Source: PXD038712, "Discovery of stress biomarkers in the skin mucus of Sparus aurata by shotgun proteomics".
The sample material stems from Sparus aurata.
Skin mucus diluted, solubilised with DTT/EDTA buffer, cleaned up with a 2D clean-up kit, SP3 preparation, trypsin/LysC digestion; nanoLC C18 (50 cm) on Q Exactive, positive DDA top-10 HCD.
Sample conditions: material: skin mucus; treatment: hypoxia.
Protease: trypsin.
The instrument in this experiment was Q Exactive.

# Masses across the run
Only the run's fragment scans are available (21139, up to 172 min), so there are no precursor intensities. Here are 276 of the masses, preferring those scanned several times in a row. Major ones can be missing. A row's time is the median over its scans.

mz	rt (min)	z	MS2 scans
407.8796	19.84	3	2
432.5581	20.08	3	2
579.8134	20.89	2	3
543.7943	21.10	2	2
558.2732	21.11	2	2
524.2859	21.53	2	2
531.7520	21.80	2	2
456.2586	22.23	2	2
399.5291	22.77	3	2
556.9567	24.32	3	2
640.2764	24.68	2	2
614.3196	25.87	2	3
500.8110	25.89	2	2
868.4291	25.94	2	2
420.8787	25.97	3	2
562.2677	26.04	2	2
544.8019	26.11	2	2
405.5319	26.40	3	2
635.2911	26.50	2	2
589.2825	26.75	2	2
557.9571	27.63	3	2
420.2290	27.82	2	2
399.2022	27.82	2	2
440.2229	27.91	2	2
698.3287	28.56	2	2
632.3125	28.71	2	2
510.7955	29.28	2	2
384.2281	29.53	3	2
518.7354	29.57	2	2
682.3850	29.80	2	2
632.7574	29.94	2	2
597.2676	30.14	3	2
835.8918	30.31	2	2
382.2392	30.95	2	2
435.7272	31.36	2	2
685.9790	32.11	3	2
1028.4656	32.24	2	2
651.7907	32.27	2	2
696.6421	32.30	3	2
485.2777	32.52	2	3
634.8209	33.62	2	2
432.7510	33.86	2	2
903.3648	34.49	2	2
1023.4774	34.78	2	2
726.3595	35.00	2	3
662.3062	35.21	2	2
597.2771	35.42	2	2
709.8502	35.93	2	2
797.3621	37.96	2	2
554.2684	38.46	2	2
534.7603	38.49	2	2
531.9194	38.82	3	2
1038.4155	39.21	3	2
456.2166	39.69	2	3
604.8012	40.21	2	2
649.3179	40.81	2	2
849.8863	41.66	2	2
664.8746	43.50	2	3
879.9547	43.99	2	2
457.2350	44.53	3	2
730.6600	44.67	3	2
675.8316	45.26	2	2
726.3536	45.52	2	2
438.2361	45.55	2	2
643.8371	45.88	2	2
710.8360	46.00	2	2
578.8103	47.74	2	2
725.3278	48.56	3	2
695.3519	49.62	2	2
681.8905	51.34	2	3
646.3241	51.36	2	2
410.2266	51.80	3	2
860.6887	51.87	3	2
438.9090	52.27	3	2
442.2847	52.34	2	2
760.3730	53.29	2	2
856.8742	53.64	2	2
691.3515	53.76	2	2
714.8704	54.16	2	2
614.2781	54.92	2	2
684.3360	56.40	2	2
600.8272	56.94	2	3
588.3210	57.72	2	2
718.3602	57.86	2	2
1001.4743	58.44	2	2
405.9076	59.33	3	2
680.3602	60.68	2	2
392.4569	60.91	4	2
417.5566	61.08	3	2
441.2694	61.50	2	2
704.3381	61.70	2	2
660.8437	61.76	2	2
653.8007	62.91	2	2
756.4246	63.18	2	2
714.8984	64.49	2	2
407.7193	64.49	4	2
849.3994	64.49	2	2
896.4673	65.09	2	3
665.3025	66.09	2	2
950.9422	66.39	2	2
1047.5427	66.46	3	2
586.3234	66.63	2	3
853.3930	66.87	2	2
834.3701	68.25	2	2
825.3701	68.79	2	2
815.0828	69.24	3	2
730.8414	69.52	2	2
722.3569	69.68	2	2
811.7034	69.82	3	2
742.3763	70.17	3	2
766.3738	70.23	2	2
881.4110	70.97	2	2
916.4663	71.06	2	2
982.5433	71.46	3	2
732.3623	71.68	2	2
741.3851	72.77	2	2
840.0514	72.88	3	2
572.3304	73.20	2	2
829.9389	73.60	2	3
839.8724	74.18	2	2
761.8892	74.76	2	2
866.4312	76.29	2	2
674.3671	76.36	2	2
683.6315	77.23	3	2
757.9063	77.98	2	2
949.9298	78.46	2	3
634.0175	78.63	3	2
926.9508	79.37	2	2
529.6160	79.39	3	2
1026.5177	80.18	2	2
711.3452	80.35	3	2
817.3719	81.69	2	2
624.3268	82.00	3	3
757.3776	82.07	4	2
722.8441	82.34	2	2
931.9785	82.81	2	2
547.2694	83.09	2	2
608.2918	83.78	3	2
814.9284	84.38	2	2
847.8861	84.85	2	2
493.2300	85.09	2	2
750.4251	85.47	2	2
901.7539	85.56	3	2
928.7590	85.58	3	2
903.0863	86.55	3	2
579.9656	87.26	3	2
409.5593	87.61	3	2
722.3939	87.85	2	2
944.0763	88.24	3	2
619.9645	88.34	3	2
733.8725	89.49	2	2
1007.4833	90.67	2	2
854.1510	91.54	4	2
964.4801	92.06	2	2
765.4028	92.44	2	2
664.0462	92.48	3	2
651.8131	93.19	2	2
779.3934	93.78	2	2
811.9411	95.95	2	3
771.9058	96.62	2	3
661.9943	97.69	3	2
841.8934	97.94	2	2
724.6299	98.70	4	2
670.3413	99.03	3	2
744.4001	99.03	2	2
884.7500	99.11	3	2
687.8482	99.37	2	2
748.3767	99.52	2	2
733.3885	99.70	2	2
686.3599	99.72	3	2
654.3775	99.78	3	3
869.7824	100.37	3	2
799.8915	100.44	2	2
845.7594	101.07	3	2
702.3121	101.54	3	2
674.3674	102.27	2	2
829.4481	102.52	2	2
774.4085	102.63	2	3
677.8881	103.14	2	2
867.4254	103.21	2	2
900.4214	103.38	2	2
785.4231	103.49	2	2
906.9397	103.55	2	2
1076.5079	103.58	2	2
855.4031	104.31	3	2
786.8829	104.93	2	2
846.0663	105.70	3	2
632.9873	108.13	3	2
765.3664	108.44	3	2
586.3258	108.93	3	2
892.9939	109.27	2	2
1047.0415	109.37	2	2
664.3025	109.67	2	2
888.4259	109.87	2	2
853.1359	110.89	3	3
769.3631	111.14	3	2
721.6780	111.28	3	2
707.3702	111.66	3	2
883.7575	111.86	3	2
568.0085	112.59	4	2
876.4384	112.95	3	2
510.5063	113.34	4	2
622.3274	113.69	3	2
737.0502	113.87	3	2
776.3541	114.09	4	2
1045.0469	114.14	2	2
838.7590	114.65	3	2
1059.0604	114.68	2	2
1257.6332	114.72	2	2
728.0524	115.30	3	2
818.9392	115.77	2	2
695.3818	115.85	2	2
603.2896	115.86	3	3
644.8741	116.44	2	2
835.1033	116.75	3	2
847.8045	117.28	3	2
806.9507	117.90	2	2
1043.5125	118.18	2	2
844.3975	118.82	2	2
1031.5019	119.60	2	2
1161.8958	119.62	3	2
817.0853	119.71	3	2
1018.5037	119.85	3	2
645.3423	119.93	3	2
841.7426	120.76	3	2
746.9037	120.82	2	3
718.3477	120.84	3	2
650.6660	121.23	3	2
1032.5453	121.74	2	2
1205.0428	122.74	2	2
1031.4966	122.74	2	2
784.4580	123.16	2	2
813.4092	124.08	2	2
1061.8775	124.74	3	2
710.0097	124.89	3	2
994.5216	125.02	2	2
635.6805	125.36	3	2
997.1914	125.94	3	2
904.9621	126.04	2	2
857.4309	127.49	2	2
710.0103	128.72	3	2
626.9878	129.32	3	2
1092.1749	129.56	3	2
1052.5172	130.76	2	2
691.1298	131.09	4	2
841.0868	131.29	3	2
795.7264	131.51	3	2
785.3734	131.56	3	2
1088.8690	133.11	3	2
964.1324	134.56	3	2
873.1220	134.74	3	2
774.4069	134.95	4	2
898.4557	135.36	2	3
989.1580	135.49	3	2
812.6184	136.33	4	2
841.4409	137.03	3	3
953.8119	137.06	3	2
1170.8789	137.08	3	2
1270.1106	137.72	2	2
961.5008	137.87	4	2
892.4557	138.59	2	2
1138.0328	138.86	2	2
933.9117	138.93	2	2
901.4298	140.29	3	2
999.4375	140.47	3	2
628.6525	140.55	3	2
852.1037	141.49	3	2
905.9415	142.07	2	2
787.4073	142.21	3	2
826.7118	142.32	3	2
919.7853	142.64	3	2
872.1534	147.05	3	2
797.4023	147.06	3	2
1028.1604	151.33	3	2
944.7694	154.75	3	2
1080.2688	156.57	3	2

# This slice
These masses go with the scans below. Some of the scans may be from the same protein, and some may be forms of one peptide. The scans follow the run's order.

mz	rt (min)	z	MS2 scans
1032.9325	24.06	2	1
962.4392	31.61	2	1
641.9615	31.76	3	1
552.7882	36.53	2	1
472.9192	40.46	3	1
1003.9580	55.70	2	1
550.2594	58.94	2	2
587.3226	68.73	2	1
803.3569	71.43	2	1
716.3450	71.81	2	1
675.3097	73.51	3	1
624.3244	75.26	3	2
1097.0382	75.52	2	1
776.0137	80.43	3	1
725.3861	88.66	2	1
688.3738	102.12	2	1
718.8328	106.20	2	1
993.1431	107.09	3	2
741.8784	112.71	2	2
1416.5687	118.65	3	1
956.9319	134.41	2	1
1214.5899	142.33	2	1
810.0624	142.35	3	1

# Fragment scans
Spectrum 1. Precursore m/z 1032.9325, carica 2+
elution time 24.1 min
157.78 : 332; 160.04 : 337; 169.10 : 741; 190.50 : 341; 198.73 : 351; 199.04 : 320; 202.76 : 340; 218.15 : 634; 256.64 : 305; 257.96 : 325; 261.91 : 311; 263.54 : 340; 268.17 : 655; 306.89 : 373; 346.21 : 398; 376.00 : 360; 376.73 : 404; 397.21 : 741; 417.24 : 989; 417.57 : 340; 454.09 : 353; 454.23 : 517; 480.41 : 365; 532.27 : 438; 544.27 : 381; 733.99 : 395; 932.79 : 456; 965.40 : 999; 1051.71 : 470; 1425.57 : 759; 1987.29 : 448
ID: APVEQDGM[Oxidation]QQGSC[Carbamidomethyl]EDAQAK
Conf.: 99%
Close rivals: n/a
Protein: Fetuin B (LOC115591718, A0A671VS13)
Fragment annotation:
169.10	b_2+
218.15	y_2+
268.17	b_3+
346.21	y_3+
397.21	b_4+
417.24	y_4+
454.23	internal PVEQ
532.27	y_5+
965.40	y_9+
1425.57	y_13+

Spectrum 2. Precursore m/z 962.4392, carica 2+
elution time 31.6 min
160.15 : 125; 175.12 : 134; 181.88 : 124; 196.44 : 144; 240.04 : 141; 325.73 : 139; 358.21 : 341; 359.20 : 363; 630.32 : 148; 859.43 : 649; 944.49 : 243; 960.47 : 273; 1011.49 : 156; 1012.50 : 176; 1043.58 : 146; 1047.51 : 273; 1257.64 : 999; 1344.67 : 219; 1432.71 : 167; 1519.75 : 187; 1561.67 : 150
ID: GC[Carbamidomethyl]STSSSPLSTPSSSAAPSR
Conf.: 90%
Close rivals: n/a
Protein: Coronin (CORO7, A0A671Y994)
Fragment annotation:
175.12	y_1+
359.20	y_3+
859.43	y_9+
960.47	y_10+
1047.51	y_11+
1257.64	y_13+
1344.67	y_14+

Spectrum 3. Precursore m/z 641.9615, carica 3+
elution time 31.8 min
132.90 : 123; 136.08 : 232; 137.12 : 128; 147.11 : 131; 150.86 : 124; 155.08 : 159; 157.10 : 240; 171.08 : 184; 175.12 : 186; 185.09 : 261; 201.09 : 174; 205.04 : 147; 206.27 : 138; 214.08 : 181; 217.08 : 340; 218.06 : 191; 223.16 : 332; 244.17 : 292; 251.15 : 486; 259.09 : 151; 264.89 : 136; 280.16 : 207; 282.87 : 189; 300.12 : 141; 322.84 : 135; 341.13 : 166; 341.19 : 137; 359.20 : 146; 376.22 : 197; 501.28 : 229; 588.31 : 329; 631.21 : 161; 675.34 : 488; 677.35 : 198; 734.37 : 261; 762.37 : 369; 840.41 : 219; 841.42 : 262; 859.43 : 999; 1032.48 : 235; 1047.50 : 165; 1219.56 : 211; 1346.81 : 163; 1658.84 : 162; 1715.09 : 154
Same neutral mass as scan 2, at another charge and at about the same time. Recurring here: that scan's y_1+, y_3+, y_9+ and y_11+.
ID: GC[Carbamidomethyl]STSSSPLSTPSSSAAPSR
Conf.: 90%
Close rivals: n/a
Protein: Coronin (CORO7, A0A671Y994)
Fragment annotation:
175.12	y_1+
218.06	b_2+
341.19	y_3-H2O+
359.20	y_3+
501.28	y_5+
588.31	y_6+
675.34	y_7+
762.37	y_8+
841.42	y_9-H2O+
859.43	y_9+
1047.50	y_11+

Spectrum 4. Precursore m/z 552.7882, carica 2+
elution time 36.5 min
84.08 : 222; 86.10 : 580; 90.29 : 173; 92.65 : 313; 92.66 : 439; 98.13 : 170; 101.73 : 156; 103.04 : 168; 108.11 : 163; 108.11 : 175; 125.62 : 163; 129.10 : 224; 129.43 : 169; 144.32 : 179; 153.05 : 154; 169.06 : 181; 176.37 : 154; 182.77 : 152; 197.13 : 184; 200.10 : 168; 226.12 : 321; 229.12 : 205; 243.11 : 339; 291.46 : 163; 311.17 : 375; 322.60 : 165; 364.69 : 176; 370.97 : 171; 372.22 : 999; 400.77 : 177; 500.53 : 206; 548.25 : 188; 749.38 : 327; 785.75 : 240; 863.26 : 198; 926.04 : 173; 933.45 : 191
ID: ANGIDVYPQK
Conf.: 90%
Close rivals: n/a
Protein: Septin 9a (SEPTIN9, A0A671XAH9)
Fragment annotation:
84.08	imm(K-NH3)
86.10	imm(L/I)
129.10	y_1-H2O+
169.06	b_2-NH3+
243.11	b_3+
372.22	y_3+
749.38	y_6+

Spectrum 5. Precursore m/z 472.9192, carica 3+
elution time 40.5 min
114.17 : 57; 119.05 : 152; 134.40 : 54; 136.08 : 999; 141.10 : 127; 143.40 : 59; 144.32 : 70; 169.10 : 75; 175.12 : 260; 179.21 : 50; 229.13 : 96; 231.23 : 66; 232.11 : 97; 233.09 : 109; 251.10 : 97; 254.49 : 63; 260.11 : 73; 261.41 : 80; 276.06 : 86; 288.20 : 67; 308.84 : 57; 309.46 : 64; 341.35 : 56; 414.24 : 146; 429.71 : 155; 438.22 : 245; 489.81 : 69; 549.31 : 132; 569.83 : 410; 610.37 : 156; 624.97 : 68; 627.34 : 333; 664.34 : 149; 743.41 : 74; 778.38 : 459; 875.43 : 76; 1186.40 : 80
ID: YDC[Carbamidomethyl]VIRPVPAAR
Conf.: 99%
Close rivals: n/a
Protein: Fetuin B (LOC115591718, A0A671VS13)
Fragment annotation:
136.08	imm(Y)
141.10	internal PA-CO
169.10	internal PA
175.12	y_1+
229.13	y_2-NH3+
232.11	internal C[Carbamidomethyl]V-CO
251.10	a_2+
260.11	internal C[Carbamidomethyl]V
276.06	internal DC[Carbamidomethyl]
414.24	y_4+
489.81	y_9++
569.83	y_10++
610.37	y_6+
627.34	y_11++

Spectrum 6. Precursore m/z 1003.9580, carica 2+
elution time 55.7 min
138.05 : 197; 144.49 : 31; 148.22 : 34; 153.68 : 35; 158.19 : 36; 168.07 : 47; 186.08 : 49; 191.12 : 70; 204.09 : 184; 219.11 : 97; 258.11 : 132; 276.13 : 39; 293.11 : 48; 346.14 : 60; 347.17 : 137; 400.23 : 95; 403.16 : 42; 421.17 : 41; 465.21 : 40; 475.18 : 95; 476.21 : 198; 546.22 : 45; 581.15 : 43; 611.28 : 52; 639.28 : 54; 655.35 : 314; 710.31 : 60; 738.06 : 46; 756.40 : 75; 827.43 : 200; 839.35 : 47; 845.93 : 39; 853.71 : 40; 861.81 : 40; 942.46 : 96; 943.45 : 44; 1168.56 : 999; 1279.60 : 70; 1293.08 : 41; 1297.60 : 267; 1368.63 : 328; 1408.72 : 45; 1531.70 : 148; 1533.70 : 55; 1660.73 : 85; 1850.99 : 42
ID: AFQEYAEPEDATPASPQR
Conf.: 99%
Close rivals: n/a
Protein: Dynein light intermediate chain (DYNC1LI2, A0A671TNY4)
Fragment annotation:
191.12	a_2+
219.11	b_2+
258.11	internal QE
276.13	internal FQ
293.11	internal EY
347.17	b_3+
400.23	y_3+
403.16	internal QEY-H2O
421.17	internal QEY
476.21	b_4+
611.28	a_5+
639.28	b_5+
655.35	y_6+
710.31	b_6+
756.40	y_7+
827.43	y_8+
839.35	b_7+
942.46	y_9+
1168.56	y_11+
1297.60	y_12+
1368.63	y_13+
1531.70	y_14+
1660.73	y_15+

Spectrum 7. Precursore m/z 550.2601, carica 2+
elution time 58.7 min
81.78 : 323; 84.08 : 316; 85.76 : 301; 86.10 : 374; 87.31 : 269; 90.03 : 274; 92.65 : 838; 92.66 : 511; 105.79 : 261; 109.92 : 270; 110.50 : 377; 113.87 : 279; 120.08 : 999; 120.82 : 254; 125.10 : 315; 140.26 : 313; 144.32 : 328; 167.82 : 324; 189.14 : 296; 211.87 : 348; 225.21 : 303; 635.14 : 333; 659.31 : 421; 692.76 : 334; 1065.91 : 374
ID: VFAEDPM[Oxidation]FK
Conf.: 60%
Close rivals: n/a
Protein: Fetuin B (LOC115591718, A0A671VS13), if the peptide is right
Fragment annotation:
84.08	imm(K-NH3)
120.08	imm(F)
659.31	b_6+

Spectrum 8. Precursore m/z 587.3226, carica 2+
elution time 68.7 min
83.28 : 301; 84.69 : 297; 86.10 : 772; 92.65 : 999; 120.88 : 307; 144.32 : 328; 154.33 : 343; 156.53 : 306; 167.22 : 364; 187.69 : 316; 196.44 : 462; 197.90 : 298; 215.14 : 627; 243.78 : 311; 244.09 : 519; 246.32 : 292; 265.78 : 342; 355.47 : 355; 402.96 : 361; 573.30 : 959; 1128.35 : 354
ID: TLNIMC[Carbamidomethyl]LIPV
Conf.: 35%
Close rivals: n/a
Protein: a variant or close relative of NACHT domain-containing protein (A0A671TXC3), if the peptide is right
Fragment annotation:
86.10	imm(L/I)
215.14	b_2+
573.30	b_5+

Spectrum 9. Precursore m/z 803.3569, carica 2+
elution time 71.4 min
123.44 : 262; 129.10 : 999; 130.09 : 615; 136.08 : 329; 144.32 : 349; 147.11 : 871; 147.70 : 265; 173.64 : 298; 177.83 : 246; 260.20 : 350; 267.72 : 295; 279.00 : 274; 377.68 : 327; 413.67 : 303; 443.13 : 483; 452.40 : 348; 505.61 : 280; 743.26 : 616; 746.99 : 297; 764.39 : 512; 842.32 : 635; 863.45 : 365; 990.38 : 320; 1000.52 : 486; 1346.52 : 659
ID: C[Carbamidomethyl]N[Ammonia-loss]GQYHVFNNELK
Conf.: 45%
Close rivals: C[Carbamidomethyl]NGQ[Ammonia-loss]YHVFNNELK (confidence 30%)
These differ only in where the modification sits.
Protein: GTPase IMAP family member 9-like (LOC115573202, A0A671X384), if the peptide is right
Fragment annotation (best match):
129.10	y_1-H2O+
130.09	y_1-NH3+
136.08	imm(Y)
147.11	y_1+
260.20	y_2+
443.13	b_4+
743.26	b_6+
764.39	y_6+
842.32	b_7+
863.45	y_7+
1000.52	y_8+
1346.52	b_11+

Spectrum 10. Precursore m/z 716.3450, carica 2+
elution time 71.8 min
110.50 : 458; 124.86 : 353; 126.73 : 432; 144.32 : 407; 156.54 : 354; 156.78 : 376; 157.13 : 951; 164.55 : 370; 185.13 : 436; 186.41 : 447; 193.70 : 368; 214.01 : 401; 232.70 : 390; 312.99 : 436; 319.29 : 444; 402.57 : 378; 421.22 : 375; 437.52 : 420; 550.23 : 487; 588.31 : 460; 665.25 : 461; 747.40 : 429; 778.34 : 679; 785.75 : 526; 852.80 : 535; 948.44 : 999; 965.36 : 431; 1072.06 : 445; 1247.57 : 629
ID: ALGNQGIIDDMER
Conf.: 90%
Close rivals: n/a
Protein: UDP-N-acetylhexosamine pyrophosphorylase (UAP1, A0A671W0J6)
Fragment annotation:
157.13	a_2+
185.13	b_2+
550.23	y_4+
665.25	y_5+
778.34	y_6+
948.44	y_8+
1247.57	y_11+

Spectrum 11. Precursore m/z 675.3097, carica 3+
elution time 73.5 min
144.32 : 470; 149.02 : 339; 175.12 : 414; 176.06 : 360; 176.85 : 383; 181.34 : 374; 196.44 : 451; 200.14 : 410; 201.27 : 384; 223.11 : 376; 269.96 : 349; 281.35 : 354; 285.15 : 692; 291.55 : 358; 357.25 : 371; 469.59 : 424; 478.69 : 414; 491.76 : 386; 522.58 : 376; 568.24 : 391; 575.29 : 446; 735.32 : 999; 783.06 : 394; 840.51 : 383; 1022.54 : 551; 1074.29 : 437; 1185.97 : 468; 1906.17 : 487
ID: GLNLTTPGESDGFC[Carbamidomethyl]ANSQR
Conf.: 60%
Close rivals: n/a
Protein: Coronin (CORO7, A0A671Y994), if the peptide is right
Fragment annotation:
175.12	y_1+
285.15	b_3+
575.29	y_5+
735.32	y_6+

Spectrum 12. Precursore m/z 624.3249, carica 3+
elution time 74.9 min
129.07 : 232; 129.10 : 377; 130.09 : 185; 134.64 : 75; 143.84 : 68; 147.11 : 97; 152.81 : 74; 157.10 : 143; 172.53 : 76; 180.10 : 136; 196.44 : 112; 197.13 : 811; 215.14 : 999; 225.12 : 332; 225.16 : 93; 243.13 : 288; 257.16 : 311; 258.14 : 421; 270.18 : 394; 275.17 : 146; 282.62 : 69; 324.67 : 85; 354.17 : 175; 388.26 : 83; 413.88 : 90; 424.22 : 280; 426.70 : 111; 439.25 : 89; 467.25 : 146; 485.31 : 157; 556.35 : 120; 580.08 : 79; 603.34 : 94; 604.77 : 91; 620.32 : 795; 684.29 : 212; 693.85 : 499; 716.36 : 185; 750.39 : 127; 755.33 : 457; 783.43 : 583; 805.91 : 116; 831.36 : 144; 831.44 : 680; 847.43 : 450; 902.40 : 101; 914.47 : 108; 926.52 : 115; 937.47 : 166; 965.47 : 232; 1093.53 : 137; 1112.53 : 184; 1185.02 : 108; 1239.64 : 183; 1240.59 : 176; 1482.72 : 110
ID: EIEIFPAERDDAPIQK
Conf.: 99%
Close rivals: n/a
Protein: Inositol-1-monophosphatase (LOC115570187, A0A671WGG2)
Fragment annotation:
129.10	y_1-H2O+
130.09	y_1-NH3+
147.11	y_1+
215.14	a_2+
225.12	b_2-H2O+
243.13	b_2+
257.16	y_2-H2O+
258.14	y_2-NH3+
275.17	y_2+
354.17	b_3-H2O+
388.26	y_3+
467.25	b_4-H2O+
485.31	y_4+
556.35	y_5+
620.32	y_11++
684.29	internal PAERDD
693.85	y_12++
805.91	y_14-H2O++
1239.64	y_11+

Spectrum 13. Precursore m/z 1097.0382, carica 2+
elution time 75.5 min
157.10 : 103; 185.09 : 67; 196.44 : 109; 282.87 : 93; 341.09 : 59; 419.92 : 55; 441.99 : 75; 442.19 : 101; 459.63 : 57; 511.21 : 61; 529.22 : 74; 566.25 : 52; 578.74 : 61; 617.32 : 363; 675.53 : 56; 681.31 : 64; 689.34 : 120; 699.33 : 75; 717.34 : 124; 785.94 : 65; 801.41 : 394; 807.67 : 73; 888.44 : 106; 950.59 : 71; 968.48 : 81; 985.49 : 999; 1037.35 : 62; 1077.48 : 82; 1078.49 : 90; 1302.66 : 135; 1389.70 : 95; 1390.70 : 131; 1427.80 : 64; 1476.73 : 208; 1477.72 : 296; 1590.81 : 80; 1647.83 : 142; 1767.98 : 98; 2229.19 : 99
ID: SPSSTSGLSSGFLPSPSPSQSAK
Conf.: 90%
Close rivals: n/a
Protein: Coronin (CORO7, A0A671Y994)
Fragment annotation:
157.10	a_2+
185.09	b_2+
442.19	b_5-H2O+
529.22	b_6-H2O+
617.32	y_6+
689.34	a_8+
699.33	b_8-H2O+
717.34	b_8+
801.41	y_8+
888.44	y_9+
985.49	y_10+
1077.48	b_12-H2O+
1302.66	y_13+
1389.70	y_14+
1390.70	y_14+ isotope
1476.73	y_15+
1477.72	y_15+ isotope

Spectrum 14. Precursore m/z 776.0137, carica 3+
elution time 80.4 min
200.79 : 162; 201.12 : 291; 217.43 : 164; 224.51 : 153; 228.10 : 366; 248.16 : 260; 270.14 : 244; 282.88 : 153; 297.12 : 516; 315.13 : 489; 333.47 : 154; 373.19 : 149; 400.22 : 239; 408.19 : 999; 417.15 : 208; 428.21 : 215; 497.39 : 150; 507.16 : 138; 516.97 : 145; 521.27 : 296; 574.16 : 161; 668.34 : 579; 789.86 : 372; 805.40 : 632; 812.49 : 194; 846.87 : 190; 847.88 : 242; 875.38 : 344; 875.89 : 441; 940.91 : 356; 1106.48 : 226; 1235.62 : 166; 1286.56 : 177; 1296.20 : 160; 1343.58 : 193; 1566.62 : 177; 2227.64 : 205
ID: SASSIMGN[Deamidated]GGEC[Carbamidomethyl]QQIHFIC[Carbamidomethyl]TK
Conf.: 40%
Close rivals: SASSIMGNGGEC[Carbamidomethyl]QQ[Deamidated]IHFIC[Carbamidomethyl]TK (confidence 15%); SASSIMGNGGEC[Carbamidomethyl]Q[Deamidated]QIHFIC[Carbamidomethyl]TK (confidence 15%); SASSLMGNGGEC[Carbamidomethyl]Q[Deamidated]QIHFIC[Carbamidomethyl]TK (confidence 15%)
Protein: Nuclear GTPase SLIP-GC-like (LOC115575308, A0A671Y207)
Fragment annotation (best match):
201.12	internal SI
228.10	b_3-H2O+
248.16	y_2+
315.13	b_4-H2O+
408.19	y_3+
417.15	internal C[Carbamidomethyl]QQ
428.21	b_5-H2O+
521.27	y_4+
668.34	y_5+
805.40	y_6+
846.87	y_14++
875.38	y_15++
875.89	y_15++ isotope
940.91	y_16++

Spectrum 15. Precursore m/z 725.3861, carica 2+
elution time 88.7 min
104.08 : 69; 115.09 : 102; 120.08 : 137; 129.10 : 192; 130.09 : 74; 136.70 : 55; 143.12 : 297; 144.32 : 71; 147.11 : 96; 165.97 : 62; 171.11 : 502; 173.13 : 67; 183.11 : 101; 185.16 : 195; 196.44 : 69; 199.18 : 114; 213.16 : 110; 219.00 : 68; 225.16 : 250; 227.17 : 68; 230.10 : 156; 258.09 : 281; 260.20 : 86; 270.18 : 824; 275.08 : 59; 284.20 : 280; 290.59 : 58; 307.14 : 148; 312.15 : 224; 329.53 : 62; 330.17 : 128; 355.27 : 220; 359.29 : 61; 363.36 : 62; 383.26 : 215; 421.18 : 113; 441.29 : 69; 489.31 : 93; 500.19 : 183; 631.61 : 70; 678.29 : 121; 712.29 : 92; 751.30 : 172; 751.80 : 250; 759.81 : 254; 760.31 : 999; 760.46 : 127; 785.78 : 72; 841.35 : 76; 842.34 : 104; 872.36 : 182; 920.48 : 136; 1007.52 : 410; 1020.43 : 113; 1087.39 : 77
ID: LSEISC[Carbamidomethyl]ASLASALK
Conf.: 80%
Close rivals: LSELSC[Carbamidomethyl]ASLASALK (confidence 15%)
I/L variants: identical fragment masses.
Protein: NACHT domain-containing protein (A0A671TXC3)
Fragment annotation (best match):
129.10	y_1-H2O+
130.09	y_1-NH3+
147.11	y_1+
173.13	a_2+
183.11	b_2-H2O+
260.20	y_2+
312.15	b_3-H2O+
330.17	b_3+
489.31	y_5+
760.46	y_8+
920.48	y_9+
1007.52	y_10+

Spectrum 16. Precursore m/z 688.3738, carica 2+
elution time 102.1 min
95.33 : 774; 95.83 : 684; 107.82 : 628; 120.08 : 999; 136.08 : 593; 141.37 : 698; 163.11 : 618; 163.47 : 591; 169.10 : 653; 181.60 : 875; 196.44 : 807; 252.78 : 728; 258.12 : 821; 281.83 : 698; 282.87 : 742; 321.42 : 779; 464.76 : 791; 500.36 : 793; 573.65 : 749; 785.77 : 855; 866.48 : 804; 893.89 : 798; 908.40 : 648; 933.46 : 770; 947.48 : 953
ID: APFLGGGNPFATVK
Conf.: 60%
Close rivals: n/a
Protein: BAR/IMD domain-containing adapter protein 2-like 1 (BAIAP2L1, A0A671W163), if the peptide is right
Fragment annotation:
120.08	imm(F)
169.10	b_2+
947.48	y_10+

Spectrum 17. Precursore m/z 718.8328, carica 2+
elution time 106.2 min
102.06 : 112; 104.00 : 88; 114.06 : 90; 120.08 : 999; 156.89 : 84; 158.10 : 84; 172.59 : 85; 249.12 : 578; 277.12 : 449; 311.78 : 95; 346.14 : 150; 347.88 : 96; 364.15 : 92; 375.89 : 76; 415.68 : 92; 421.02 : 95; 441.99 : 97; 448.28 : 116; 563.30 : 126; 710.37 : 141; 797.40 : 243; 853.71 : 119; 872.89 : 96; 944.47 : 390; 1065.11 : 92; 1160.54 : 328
ID: FESEFSFDSLTK
Conf.: 99%
Close rivals: n/a
Protein: GTPase IMAP family member 9-like (LOC115573202, A0A671X384)
Fragment annotation:
102.06	imm(E)
120.08	imm(F)
249.12	a_2+
277.12	b_2+
346.14	b_3-H2O+
364.15	b_3+
448.28	y_4+
563.30	y_5+
710.37	y_6+
797.40	y_7+
944.47	y_8+
1160.54	y_10+

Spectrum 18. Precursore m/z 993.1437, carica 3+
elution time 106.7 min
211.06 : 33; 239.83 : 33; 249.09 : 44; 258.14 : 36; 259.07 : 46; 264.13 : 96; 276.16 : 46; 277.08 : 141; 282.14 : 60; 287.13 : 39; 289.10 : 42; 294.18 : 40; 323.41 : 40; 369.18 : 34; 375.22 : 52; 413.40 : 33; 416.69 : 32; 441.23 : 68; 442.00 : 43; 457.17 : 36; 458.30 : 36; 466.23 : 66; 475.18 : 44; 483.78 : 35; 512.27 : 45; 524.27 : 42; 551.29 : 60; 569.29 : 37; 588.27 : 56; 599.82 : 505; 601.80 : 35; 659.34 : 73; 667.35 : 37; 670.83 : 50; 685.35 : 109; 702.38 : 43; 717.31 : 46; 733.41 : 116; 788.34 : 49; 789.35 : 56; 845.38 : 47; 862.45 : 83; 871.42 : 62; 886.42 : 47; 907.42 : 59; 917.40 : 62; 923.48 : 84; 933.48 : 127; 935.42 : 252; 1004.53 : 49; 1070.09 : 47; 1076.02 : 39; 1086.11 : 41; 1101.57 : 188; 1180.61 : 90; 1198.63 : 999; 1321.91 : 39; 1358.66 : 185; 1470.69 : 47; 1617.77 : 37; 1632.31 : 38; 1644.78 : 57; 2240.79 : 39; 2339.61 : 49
ID: M[Oxidation]EPTIEAFPTTVSAQC[Carbamidomethyl]PPAAEGTSLVEK
Conf.: 99%
Close rivals: n/a
Protein: Fetuin B (LOC115591718, A0A671VS13)
Fragment annotation:
249.09	a_2+
258.14	y_2-H2O+
259.07	b_2-H2O+
276.16	y_2+
277.08	b_2+
287.13	internal SAQ
289.10	internal QC[Carbamidomethyl]
369.18	internal PAAE
375.22	y_3+
441.23	internal EPTI
457.17	b_4-H2O+
466.23	internal PPAAE
475.18	b_4+
512.27	internal PTIEA
524.27	b_5-CH4SO+
551.29	y_11++
588.27	b_5+
599.82	y_12++
659.34	internal PTIEAF
670.83	y_13-H2O++
717.31	b_6+
733.41	y_7+
788.34	b_7+
862.45	y_8+
871.42	b_8-CH4SO+
907.42	a_8+
917.40	b_8-H2O+
933.48	y_9+
935.42	b_8+
1004.53	y_10+
1101.57	y_11+
1180.61	y_12-H2O+
1198.63	y_12+
1358.66	y_13+
1644.78	y_16+

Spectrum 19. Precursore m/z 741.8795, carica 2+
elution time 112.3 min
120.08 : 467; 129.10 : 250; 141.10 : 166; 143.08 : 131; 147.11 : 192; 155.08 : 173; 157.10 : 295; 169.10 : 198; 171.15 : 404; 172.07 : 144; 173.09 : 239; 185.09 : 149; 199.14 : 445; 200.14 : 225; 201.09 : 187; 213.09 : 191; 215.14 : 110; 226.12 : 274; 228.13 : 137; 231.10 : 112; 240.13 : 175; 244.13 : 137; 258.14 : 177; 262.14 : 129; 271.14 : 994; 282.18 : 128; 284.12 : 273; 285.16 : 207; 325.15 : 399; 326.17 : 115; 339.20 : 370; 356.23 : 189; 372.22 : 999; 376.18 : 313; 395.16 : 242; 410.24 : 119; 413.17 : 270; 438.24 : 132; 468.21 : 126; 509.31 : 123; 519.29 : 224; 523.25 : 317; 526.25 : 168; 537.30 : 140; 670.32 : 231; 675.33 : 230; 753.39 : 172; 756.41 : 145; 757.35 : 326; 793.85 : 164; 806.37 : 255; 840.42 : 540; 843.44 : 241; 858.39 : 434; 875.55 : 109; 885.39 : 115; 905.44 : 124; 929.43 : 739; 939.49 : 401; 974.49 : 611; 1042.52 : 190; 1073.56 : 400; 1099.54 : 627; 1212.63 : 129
ID: VGNLGLATSFFNDK
Conf.: 99%
Close rivals: n/a
Protein: RNA helicase (LOC115587515, A0A671TVN7)
Fragment annotation:
120.08	imm(F)
129.10	a_2+
147.11	y_1+
157.10	b_2+
244.13	y_2-H2O+
262.14	y_2+
271.14	b_3+
285.16	internal GNL
376.18	y_3+
523.25	y_4+
537.30	b_6-NH3+
670.32	y_5+
757.35	y_6+
858.39	y_7+
929.43	y_8+
1042.52	y_9+
1099.54	y_10+
1212.63	y_11+

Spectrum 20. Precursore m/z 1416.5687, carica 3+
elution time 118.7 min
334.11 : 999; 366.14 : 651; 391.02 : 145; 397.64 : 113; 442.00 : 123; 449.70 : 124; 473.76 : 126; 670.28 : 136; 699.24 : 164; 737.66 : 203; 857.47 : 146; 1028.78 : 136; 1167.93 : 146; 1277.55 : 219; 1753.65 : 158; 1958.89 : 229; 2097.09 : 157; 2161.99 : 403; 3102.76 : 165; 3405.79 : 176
ID: unknown

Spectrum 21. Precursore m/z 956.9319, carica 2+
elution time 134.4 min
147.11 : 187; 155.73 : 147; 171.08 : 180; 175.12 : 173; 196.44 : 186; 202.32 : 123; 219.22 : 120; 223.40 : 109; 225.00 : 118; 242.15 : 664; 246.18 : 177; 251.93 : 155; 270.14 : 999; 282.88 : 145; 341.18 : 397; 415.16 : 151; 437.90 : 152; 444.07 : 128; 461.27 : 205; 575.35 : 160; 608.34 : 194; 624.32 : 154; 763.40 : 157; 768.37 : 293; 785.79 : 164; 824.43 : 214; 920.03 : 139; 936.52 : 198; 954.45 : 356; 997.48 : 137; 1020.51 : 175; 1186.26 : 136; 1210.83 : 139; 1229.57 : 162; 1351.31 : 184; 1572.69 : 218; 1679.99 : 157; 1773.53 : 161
ID: [Acetyl]-AGVAGGNDFQWC[Carbamidomethyl]FSQVK
Conf.: 99%
Close rivals: n/a
Protein: Serine/threonine-protein phosphatase 2A 55 kDa regulatory subunit B (PPP2R2D, A0A671UZI3)
Fragment annotation:
147.11	y_1+
171.08	b_2+
242.15	a_3+
246.18	y_2+
270.14	b_3+
341.18	b_4+
461.27	y_4+
608.34	y_5+
768.37	y_6+
954.45	y_7+
1229.57	y_9+
1572.69	y_13+

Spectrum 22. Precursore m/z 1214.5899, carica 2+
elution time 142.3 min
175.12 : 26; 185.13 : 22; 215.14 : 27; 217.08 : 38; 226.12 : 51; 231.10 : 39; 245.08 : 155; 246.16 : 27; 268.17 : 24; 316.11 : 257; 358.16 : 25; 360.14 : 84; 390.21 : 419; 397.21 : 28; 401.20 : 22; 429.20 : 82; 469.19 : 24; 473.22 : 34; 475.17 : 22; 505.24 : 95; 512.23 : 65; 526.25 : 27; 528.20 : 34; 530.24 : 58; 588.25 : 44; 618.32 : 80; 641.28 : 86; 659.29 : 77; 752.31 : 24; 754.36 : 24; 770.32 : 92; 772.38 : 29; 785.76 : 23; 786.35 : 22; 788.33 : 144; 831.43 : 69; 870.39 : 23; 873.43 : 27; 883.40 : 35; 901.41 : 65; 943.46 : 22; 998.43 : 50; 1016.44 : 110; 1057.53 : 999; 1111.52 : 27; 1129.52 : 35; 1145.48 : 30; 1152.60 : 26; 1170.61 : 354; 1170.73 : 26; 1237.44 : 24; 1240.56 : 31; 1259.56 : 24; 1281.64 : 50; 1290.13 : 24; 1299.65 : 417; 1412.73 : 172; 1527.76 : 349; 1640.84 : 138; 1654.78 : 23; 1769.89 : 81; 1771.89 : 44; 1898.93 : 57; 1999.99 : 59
ID: DEALTEEIDIELPENVIDGSAR
Conf.: 99%
Close rivals: n/a
Protein: Uncharacterized protein (LOC115568978, A0A671UC62)
Fragment annotation:
175.12	y_1+
185.13	internal AL
215.14	internal LT
217.08	a_2+
231.10	internal TE
245.08	b_2+
246.16	y_2+
316.11	b_3+
358.16	internal EID
360.14	internal TEE
390.21	y_4+
401.20	a_4+
429.20	b_4+
473.22	internal LTEE
505.24	y_5+
512.23	b_5-H2O+
530.24	b_5+
618.32	y_6+
641.28	b_6-H2O+
659.29	b_6+
770.32	b_7-H2O+
788.33	b_7+
831.43	y_8+
883.40	b_8-H2O+
901.41	b_8+
998.43	b_9-H2O+
1016.44	b_9+
1057.53	y_10+
1111.52	b_10-H2O+
1129.52	b_10+
1152.60	y_11-H2O+
1170.61	y_11+
1240.56	b_11-H2O+
1281.64	y_12-H2O+
1299.65	y_12+
1412.73	y_13+
1527.76	y_14+
1640.84	y_15+
1769.89	y_16+
1898.93	y_17+
1999.99	y_18+

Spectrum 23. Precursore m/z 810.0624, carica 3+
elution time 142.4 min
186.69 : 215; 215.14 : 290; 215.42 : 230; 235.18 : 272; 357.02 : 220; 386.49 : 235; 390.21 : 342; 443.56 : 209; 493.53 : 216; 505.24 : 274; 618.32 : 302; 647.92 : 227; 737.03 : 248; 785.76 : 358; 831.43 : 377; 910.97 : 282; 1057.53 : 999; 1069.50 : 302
The same neutral mass as scan 22, at another charge and at about the same time. The peaks in common include scan 22's y_4+, y_5+, y_6+, y_8+ and y_10+.
ID: DEALTEEIDIELPENVIDGSAR
Conf.: 60%
Close rivals: n/a
Protein: Uncharacterized protein (LOC115568978, A0A671UC62), if the peptide is right
Fragment annotation:
215.14	internal LT
390.21	y_4+
505.24	y_5+
618.32	y_6+
831.43	y_8+
1057.53	y_10+

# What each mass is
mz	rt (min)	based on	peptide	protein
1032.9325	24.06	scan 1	APVEQDGM[Oxidation]QQGSC[Carbamidomethyl]EDAQAK	Fetuin B (A0A671VS13)
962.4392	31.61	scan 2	GC[Carbamidomethyl]STSSSPLSTPSSSAAPSR	CORO7
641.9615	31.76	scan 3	GC[Carbamidomethyl]STSSSPLSTPSSSAAPSR	CORO7
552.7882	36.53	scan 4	ANGIDVYPQK	SEPTIN9
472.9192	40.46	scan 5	YDC[Carbamidomethyl]VIRPVPAAR	Fetuin B (A0A671VS13)
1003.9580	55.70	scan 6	AFQEYAEPEDATPASPQR	DYNC1LI2
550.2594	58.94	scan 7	VFAEDPM[Oxidation]FK (uncertain)	Fetuin B (A0A671VS13), if the peptide is right
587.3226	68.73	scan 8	TLNIMC[Carbamidomethyl]LIPV (only a guess)	a variant or close relative of NACHT domain-containing protein (A0A671TXC3), if the peptide is right
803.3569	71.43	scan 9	C[Carbamidomethyl]N[Ammonia-loss]GQYHVFNNELK (only a guess)	GTPase IMAP family member 9-like (A0A671X384), if the peptide is right
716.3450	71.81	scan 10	ALGNQGIIDDMER	UAP1
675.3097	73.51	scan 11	GLNLTTPGESDGFC[Carbamidomethyl]ANSQR (uncertain)	CORO7, if the peptide is right
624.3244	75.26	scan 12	EIEIFPAERDDAPIQK	Inositol-1-monophosphatase (A0A671WGG2)
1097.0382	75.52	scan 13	SPSSTSGLSSGFLPSPSPSQSAK	CORO7
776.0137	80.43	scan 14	SASSIMGN[Deamidated]GGEC[Carbamidomethyl]QQIHFIC[Carbamidomethyl]TK (site uncertain)	Nuclear GTPase SLIP-GC-like (A0A671Y207)
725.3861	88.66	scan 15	LSEISC[Carbamidomethyl]ASLASALK (I or L uncertain)	NACHT domain-containing protein (A0A671TXC3)
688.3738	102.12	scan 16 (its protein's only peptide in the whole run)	APFLGGGNPFATVK (uncertain)	BAIAP2L1, if the peptide is right (rests on one peptide)
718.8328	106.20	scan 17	FESEFSFDSLTK	GTPase IMAP family member 9-like (A0A671X384)
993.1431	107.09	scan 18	M[Oxidation]EPTIEAFPTTVSAQC[Carbamidomethyl]PPAAEGTSLVEK	Fetuin B (A0A671VS13)
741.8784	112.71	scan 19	VGNLGLATSFFNDK	RNA helicase (A0A671TVN7)
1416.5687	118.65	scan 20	unknown	-
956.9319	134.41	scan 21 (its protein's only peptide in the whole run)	[Acetyl]-AGVAGGNDFQWC[Carbamidomethyl]FSQVK	PPP2R2D (rests on one peptide)
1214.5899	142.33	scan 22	DEALTEEIDIELPENVIDGSAR	Uncharacterized protein (A0A671UC62)
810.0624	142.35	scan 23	DEALTEEIDIELPENVIDGSAR (uncertain)	Uncharacterized protein (A0A671UC62), if the peptide is right

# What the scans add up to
- Scans 1, 5 and 18: 3 peptides of Fetuin B (LOC115591718, A0A671VS13). These scans cover residues 104-122, 216-227 and 553-580 of its 592 residues. Scan 7 may belong here too.
- Scans 2, 3 and 13: 2 peptides of Coronin (CORO7, A0A671Y994). These scans cover residues 423-465 of its 930 residues. Scan 11 may belong here too.